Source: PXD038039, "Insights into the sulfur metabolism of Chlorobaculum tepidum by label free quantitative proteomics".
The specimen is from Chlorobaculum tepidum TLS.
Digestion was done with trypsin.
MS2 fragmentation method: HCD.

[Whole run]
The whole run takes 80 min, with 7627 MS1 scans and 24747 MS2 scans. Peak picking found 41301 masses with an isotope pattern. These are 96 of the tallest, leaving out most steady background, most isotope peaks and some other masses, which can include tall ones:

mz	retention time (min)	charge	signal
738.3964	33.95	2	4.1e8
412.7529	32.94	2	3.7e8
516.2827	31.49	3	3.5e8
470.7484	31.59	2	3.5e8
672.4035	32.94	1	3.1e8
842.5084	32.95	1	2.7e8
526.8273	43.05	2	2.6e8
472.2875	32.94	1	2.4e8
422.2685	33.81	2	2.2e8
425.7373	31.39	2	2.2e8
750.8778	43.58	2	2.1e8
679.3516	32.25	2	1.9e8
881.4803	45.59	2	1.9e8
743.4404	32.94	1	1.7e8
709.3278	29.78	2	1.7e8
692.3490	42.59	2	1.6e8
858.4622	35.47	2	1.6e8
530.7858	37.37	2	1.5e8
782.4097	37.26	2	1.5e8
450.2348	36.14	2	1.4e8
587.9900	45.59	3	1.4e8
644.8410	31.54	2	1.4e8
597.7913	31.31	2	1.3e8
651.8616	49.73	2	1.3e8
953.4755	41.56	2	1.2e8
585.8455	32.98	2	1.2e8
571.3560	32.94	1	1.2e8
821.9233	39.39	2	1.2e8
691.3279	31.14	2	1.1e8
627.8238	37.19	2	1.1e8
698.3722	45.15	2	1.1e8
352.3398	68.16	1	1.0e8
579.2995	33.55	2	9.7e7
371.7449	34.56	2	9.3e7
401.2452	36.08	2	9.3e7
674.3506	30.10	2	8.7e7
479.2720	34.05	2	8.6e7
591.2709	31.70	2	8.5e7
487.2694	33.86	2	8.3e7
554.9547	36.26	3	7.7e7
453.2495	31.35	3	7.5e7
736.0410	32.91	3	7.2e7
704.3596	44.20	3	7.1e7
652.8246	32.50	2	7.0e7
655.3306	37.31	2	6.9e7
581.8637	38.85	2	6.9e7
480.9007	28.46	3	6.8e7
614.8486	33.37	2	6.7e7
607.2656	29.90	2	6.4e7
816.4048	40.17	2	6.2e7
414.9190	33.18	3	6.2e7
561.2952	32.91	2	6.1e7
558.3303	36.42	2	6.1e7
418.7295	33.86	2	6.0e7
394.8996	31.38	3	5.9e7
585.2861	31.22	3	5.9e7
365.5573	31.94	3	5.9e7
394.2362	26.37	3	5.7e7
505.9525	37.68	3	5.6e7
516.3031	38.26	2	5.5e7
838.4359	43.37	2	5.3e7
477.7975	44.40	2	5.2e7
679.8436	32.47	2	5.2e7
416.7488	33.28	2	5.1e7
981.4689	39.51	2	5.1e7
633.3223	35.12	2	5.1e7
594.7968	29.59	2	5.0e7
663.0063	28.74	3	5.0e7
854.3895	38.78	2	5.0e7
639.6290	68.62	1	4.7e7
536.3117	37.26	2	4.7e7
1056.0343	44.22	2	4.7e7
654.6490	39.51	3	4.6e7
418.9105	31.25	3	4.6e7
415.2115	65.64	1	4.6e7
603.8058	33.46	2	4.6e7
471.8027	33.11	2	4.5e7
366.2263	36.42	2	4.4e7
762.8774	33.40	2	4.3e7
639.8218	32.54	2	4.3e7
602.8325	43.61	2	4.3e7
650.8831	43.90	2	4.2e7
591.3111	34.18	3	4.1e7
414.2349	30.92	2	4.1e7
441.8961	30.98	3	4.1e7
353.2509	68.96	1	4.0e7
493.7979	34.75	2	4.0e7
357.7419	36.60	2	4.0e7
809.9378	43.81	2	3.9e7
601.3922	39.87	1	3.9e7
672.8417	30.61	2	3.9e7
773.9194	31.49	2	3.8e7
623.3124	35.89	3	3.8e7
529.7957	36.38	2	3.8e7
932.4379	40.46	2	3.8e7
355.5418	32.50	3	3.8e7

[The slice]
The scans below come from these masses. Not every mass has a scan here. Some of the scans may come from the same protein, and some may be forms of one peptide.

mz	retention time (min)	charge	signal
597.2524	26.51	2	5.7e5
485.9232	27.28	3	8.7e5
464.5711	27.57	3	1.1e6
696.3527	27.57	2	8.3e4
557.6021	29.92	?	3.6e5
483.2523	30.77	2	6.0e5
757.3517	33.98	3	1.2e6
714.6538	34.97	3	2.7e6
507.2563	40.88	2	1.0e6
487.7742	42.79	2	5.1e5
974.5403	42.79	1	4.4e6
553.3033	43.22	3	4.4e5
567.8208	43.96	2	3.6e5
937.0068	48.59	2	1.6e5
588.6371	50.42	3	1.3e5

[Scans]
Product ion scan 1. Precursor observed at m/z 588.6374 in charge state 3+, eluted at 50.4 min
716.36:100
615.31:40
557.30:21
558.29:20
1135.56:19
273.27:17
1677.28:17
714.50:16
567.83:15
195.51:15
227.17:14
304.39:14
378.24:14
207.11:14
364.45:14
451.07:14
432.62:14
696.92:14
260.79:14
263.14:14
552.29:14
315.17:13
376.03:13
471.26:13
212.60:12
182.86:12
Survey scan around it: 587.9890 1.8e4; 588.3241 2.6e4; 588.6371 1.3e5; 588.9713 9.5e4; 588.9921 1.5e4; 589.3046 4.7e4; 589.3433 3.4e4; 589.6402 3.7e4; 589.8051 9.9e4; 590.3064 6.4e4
Best candidate: AAAQAFIDFLTGPEGQK - tentative
Protein: ABC transporter, periplasmic substrate-binding protein (CT0670, Q8KEL8), if the peptide is right
Identified fragments: 716.36 (y7) | 615.31 (y6) | 558.29 (y5) | 315.17 (y3-NH3)

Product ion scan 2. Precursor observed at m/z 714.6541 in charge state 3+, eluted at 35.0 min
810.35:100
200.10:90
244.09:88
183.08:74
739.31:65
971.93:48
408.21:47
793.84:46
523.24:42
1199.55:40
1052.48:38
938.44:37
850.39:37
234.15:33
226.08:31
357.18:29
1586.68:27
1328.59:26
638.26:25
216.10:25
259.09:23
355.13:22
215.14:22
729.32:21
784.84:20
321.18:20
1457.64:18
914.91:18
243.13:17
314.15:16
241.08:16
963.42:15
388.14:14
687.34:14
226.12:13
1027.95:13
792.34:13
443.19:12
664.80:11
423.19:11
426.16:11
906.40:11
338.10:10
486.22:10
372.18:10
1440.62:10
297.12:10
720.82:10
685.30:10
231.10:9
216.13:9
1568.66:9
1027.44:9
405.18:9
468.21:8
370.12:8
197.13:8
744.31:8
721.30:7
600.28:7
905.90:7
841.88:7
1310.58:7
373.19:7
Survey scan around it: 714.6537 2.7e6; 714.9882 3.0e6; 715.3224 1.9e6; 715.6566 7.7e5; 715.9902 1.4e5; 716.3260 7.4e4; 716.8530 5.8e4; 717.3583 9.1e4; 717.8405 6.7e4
Best candidate: AQNEIEEEFNKATDDSSSK - confident
Protein: Sec-independent protein translocase protein TatA (tatA, Q8KC14)
Identified fragments: 810.35 (y8) | 200.10 (b2) | 244.09 (int. NE) | 183.08 (b2-NH3) | 739.31 (y7) | 971.93 (y17++) | 408.21 (y4) | 793.84 (y14++) | 523.24 (y5) | 1199.55 (y11) | 1052.48 (y10) | 938.44 (y9) | 850.39 (y15++) | 234.15 (y2) | 226.08 (int. NE-H2O) | 357.18 (int. NEI) | 1586.68 (y14) | 1328.59 (y12) | 638.26 (y6) | 216.10 (int. NE-CO) | 259.09 (int. EE) | 215.14 (int. EI-CO) | 729.32 (y13++) | 784.84 (y14-H2O++) | 321.18 (y3) | 1457.64 (y13) | 914.91 (y16++) | 243.13 (int. EI) | 314.15 (b3) | 241.08 (int. EE-H2O) | 963.42 (y17-NH3++) | 388.14 (int. EEE) | 1027.95 (y18-NH3++ M+1) | 792.34 (y8-H2O) | 443.19 (b4) | 664.80 (y12++) | 426.16 (b4-NH3) | 906.40 (y16-NH3++) | 486.22 (int. NEIE) | 372.18 (int. EIE) | 1440.62 (y13-NH3) | 297.12 (b3-NH3) | 720.82 (y13-NH3++) | 231.10 (int. EE-CO) | 216.13 (y2-H2O) | 1568.66 (y14-H2O) | 1027.44 (y18-NH3++) | 370.12 (int. EEE-H2O) | 721.30 (y7-H2O) | 600.28 (y11++) | 905.90 (y16-H2O++) | 841.88 (y15-NH3++) | 1310.58 (y12-H2O)

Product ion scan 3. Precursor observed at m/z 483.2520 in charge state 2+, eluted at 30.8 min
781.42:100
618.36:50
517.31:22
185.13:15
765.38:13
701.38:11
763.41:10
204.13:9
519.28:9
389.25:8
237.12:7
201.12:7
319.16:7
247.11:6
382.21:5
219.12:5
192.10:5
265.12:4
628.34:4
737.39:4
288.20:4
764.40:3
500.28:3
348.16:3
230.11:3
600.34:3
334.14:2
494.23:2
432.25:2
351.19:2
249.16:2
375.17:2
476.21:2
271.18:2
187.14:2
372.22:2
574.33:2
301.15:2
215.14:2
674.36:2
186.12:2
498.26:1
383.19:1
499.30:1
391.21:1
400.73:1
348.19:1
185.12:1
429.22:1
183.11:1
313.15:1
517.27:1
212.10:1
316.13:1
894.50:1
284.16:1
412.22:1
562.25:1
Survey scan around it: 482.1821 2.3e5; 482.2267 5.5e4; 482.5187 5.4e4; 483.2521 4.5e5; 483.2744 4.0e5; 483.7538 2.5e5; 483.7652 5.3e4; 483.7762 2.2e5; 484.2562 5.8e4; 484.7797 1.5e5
Best candidate: TVM[Oxidation]VSIDGK - confident
Protein: YbaK/aminoacyl-tRNA synthetase-associated domain-containing protein (CT1883, Q8KBA6)
Identified fragments: 765.38 (y7) | 701.38 (y7-CH4SO) | 204.13 (y2) | 519.28 (y5) | 201.12 (b2) | 319.16 (y3) | 348.16 (b3) | 600.34 (y6-H2O) | 334.14 (int. M[Oxidation]VS) | 432.25 (y4) | 351.19 (y7-CH4SO++) | 301.15 (y3-H2O) | 186.12 (y2-H2O) | 383.19 (y7++) | 429.22 (b4-H2O) | 183.11 (b2-H2O) | 316.13 (int. M[Oxidation]VS-H2O) | 284.16 (b3-CH4SO)
Probably mixed in: AIYTQTIR [z=2] - 185.13 (b2) | 288.20 (y2) | 348.19 (b3) | 389.25 (y3) | 517.31 (y4) | 618.36 (y5) | 781.42 (y6) | 894.50 (y7)

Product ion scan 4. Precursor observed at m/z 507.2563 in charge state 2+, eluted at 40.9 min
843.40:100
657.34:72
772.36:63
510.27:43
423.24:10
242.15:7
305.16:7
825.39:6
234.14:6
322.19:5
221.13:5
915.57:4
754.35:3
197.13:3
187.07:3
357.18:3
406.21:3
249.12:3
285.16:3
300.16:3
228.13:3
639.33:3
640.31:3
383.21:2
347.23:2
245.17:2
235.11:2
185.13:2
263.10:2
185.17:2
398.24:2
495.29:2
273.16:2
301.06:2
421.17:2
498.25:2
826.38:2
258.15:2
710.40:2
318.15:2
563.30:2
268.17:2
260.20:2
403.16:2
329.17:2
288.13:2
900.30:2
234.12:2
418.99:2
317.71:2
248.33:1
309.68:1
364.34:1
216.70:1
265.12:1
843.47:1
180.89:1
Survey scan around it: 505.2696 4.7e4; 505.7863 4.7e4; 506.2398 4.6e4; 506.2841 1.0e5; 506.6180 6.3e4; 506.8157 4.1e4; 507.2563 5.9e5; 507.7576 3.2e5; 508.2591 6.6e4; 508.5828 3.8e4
Best candidate: GLADFSTFR - confident
Protein: DUF4412 domain-containing protein (CT1489, Q8KCD3)
Identified fragments: 843.40 (y7) | 657.34 (y5) | 772.36 (y6) | 510.27 (y4) | 423.24 (y3) | 242.15 (b3) | 305.16 (y2-NH3) | 825.39 (y7-H2O) | 322.19 (y2) | 221.13 (int. TF-CO) | 754.35 (y6-H2O) | 187.07 (int. AD) | 357.18 (b4) | 406.21 (y3-NH3) | 249.12 (int. TF) | 300.16 (int. LAD) | 639.33 (y5-H2O) | 640.31 (y5-NH3) | 235.11 (int. FS) | 185.13 (int. LA) | 263.10 (int. DF) | 421.17 (int. ADFS) | 498.25 (prec-H2O++) | 826.38 (y7-NH3) | 329.17 (y5++)

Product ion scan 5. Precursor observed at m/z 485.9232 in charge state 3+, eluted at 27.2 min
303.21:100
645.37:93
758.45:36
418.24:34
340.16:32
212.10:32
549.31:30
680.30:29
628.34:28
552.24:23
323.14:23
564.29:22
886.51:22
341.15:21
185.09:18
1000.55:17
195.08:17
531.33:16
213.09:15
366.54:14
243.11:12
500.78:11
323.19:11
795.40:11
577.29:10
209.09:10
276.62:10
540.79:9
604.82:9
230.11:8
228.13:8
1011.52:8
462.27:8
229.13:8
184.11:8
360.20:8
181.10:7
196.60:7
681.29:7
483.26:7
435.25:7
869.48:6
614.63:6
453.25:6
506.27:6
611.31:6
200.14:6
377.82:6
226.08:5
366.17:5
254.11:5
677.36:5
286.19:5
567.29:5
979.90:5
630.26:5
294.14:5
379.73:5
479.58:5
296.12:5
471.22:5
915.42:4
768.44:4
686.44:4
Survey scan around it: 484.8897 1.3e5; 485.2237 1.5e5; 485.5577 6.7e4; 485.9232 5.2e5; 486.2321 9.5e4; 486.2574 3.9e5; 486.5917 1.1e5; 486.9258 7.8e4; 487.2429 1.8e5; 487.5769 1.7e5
Best candidate: QTEPNQINIDKR - confident
Protein: DUF4412 domain-containing protein (CT1489, Q8KCD3)
Identified fragments: 303.21 (y2) | 645.37 (y5) | 758.45 (y6) | 418.24 (y3) | 340.16 (int. PNQ) | 212.10 (b2-H2O) | 549.31 (y9++) | 680.30 (b6-H2O) | 628.34 (y5-NH3) | 552.24 (b5-H2O) | 886.51 (y7) | 341.15 (b3-H2O) | 1000.55 (y8) | 531.33 (y4) | 213.09 (b2-NH3) | 366.54 (y9+++) | 243.11 (int. NQ) | 500.78 (y8++) | 323.19 (y5++) | 540.79 (y9-NH3++) | 604.82 (y10-H2O++) | 230.11 (b2) | 228.13 (int. IN) | 681.29 (b6-NH3) | 435.25 (y7-NH3++) | 869.48 (y7-NH3) | 453.25 (int. PNQI) | 200.14 (int. IN-CO) | 286.19 (y2-NH3) | 567.29 (int. PNQIN) | 379.73 (y6++)

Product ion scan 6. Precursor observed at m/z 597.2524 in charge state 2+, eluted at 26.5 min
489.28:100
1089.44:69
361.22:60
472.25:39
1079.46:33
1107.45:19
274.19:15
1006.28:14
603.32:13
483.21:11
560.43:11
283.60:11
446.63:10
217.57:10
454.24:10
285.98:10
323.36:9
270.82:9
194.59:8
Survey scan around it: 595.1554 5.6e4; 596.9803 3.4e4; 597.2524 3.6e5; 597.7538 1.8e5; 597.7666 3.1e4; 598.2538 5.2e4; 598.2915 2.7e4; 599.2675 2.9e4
Best candidate: no confident match

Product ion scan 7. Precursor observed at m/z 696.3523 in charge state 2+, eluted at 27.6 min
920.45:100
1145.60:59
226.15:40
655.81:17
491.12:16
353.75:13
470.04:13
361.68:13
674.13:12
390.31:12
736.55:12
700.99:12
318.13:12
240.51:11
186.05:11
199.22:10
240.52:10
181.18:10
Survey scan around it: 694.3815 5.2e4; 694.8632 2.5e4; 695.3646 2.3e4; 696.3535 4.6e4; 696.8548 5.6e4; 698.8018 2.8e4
Best candidate: VM[Oxidation]PKPTPESSFR - fairly confident
Protein: DUF4412 domain-containing protein (CT1489, Q8KCD3)
Identified fragments: 920.45 (y8) | 1145.60 (y10) | 226.15 (int. PK) | 361.68 (y6++)

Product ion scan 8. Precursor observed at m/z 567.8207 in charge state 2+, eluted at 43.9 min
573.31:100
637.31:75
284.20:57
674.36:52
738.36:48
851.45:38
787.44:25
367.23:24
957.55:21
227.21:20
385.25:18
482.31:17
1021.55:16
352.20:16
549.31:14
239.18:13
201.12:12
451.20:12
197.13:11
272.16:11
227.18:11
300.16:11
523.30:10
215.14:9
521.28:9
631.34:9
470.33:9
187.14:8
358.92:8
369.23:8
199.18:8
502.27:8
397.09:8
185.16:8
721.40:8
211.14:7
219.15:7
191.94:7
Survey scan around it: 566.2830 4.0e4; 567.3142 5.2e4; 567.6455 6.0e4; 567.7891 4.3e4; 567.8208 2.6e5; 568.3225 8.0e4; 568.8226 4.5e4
Best candidate: IGLLTPAFM[Oxidation]R - fairly confident
Protein: Sec-independent protein translocase protein TatC (tatC, Q8KD48)
Identified fragments: 573.31 (y5-CH4SO) | 637.31 (y5) | 284.20 (b3) | 674.36 (y6-CH4SO) | 738.36 (y6) | 851.45 (y7) | 787.44 (y7-CH4SO) | 957.55 (y9-CH4SO) | 385.25 (int. GLLT) | 1021.55 (y9) | 502.27 (y9-H2O++)

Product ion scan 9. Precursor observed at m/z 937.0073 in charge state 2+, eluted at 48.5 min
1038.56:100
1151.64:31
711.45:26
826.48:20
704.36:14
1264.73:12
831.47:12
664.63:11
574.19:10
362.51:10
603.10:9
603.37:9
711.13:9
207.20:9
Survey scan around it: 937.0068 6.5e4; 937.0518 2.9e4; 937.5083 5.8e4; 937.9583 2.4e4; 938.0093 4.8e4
Best candidate: LGTSSYIIPDDILPNVR - fairly confident
Protein: Xylose isomerase-like TIM barrel domain-containing protein (CT0944, Q8KDV0)
Identified fragments: 1038.56 (y9) | 1151.64 (y10) | 711.45 (y6) | 826.48 (y7) | 704.36 (b7-H2O) | 1264.73 (y11)

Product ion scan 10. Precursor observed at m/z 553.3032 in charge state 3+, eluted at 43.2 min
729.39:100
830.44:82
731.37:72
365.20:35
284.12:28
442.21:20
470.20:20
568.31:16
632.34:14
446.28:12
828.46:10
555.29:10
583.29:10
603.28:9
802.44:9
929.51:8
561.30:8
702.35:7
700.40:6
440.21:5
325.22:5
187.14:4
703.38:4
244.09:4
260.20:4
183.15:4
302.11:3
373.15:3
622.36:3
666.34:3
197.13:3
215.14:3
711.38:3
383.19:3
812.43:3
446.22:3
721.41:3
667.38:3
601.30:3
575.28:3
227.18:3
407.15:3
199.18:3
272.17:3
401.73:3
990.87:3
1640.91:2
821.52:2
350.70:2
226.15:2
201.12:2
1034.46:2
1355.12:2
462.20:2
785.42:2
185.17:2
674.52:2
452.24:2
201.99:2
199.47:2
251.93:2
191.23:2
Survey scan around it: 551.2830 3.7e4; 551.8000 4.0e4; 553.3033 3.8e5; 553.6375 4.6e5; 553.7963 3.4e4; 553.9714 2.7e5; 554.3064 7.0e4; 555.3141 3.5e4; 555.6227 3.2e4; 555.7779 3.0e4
Best candidate: KPVGGEYVVPADWLK - confident
Protein: ABC transporter, periplasmic substrate-binding protein (CT0670, Q8KEL8)
Identified fragments: 729.39 (y6) | 830.44 (b8) | 731.37 (b7) | 365.20 (y6++) | 284.12 (int. PAD) | 470.20 (int. PADW) | 568.31 (b6) | 632.34 (y5) | 446.28 (y3) | 828.46 (y7) | 583.29 (int. PADWL) | 603.28 (int. PVGGEY) | 802.44 (a8) | 929.51 (b9) | 561.30 (y4) | 440.21 (int. PVGGE) | 325.22 (b3) | 703.38 (a7) | 244.09 (int. GGE) | 260.20 (y2) | 302.11 (int. DW) | 373.15 (int. ADW) | 197.13 (int. PV) | 711.38 (y6-H2O) | 383.19 (int. VPAD) | 812.43 (b8-H2O) | 407.15 (int. GGEY) | 226.15 (b2)

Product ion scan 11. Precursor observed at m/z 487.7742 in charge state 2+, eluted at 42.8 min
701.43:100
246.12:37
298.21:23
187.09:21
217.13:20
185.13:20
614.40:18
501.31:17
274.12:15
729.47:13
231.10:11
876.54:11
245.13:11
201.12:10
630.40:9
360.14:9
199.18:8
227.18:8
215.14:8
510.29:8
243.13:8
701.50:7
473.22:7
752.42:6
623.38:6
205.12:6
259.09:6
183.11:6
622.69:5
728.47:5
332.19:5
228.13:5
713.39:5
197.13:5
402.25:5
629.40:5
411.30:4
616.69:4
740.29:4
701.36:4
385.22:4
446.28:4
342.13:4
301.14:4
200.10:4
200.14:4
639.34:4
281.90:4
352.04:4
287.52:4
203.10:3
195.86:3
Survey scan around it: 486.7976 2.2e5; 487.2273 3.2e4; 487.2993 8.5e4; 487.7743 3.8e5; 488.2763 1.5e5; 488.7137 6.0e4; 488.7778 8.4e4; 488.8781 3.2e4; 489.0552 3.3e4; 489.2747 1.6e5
Best candidate: SWSIVNLR - confident
Protein: DUF4412 domain-containing protein (CT1489, Q8KCD3)
Identified fragments: 701.43 (y6) | 246.12 (a2) | 614.40 (y5) | 501.31 (y4) | 274.12 (b2) | 402.25 (y3) | 385.22 (y3-NH3)

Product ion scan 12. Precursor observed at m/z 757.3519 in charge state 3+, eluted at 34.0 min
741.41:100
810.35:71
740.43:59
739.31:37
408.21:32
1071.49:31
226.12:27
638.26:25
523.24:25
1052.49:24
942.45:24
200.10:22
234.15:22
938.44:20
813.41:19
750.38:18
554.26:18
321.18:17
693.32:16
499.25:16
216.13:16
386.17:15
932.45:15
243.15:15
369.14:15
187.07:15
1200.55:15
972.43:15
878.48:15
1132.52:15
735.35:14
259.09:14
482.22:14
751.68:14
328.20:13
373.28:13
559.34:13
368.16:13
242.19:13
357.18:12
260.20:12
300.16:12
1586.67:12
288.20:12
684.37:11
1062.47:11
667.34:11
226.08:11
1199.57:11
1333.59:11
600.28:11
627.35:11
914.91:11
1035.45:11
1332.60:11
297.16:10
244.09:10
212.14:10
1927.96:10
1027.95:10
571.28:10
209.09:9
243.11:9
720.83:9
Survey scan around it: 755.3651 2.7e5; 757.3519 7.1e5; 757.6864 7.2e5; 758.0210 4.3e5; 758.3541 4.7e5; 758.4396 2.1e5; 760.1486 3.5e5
Compared with scan 2, the neutral mass is about 128.09 Da heavier. Shared peaks include that scan's y7, y8, y9, y10, y11, y11++, y14 and y16++. Moved by the same mass: scan 2's b2 to 328.20 (b3 here), b4 to 571.28 (b5 here).
Best candidate: KAQNEIEEEFNKATDDSSSK - confident
Protein: Sec-independent protein translocase protein TatA (tatA, Q8KC14)
Identified fragments: 810.35 (y8) | 739.31 (y7) | 408.21 (y4) | 1071.49 (b9) | 638.26 (y6) | 523.24 (y5) | 1052.49 (y10) | 942.45 (b8) | 200.10 (int. AQ) | 234.15 (y2) | 938.44 (y9) | 813.41 (b7) | 554.26 (b5-NH3) | 321.18 (y3) | 216.13 (y2-H2O) | 243.15 (int. NK) | 1200.55 (b10-H2O) | 259.09 (int. EE) | 751.68 (prec-NH3+++) | 328.20 (b3) | 357.18 (int. NEI) | 1586.67 (y14) | 684.37 (b6) | 1062.47 (b19++) | 667.34 (b6-NH3) | 226.08 (int. NE-H2O) | 1199.57 (y11) | 1333.59 (b11 M+1) | 600.28 (y11++) | 914.91 (y16++) | 1035.45 (y10-NH3) | 1332.60 (b11) | 244.09 (int. NE) | 571.28 (b5) | 243.11 (int. QN)

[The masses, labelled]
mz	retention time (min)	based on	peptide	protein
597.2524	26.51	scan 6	unassigned	-
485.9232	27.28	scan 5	QTEPNQINIDKR	DUF4412 domain-containing protein (Q8KCD3)
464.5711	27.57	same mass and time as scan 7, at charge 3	VM[Oxidation]PKPTPESSFR	DUF4412 domain-containing protein (Q8KCD3)
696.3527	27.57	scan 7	VM[Oxidation]PKPTPESSFR	DUF4412 domain-containing protein (Q8KCD3)
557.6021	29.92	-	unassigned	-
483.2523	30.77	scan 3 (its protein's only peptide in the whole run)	TVM[Oxidation]VSIDGK	YbaK/aminoacyl-tRNA synthetase-associated domain-containing protein (Q8KBA6) (rests on one peptide)
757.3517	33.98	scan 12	KAQNEIEEEFNKATDDSSSK	tatA
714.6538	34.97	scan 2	AQNEIEEEFNKATDDSSSK	tatA
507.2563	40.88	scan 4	GLADFSTFR	DUF4412 domain-containing protein (Q8KCD3)
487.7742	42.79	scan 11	SWSIVNLR	DUF4412 domain-containing protein (Q8KCD3)
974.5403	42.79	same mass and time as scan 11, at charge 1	SWSIVNLR	DUF4412 domain-containing protein (Q8KCD3)
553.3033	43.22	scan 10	KPVGGEYVVPADWLK	ABC transporter, periplasmic substrate-binding protein (Q8KEL8)
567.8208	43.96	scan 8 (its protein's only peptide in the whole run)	IGLLTPAFM[Oxidation]R	tatC (rests on one peptide)
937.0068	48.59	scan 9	LGTSSYIIPDDILPNVR	Xylose isomerase-like TIM barrel domain-containing protein (Q8KDV0)
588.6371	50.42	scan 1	AAAQAFIDFLTGPEGQK (uncertain)	ABC transporter, periplasmic substrate-binding protein (Q8KEL8), if the peptide is right

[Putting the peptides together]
- Scans 2 and 12: 2 peptides of Sec-independent protein translocase protein TatA (tatA, Q8KC14). These scans cover residues 41-60 of its 67 residues.
- Scans 4, 5, 7 and 11: 4 peptides of DUF4412 domain-containing protein (CT1489, Q8KCD3). These scans cover residues 100-107, 156-164, 210-221 and 228-239 of its 256 residues.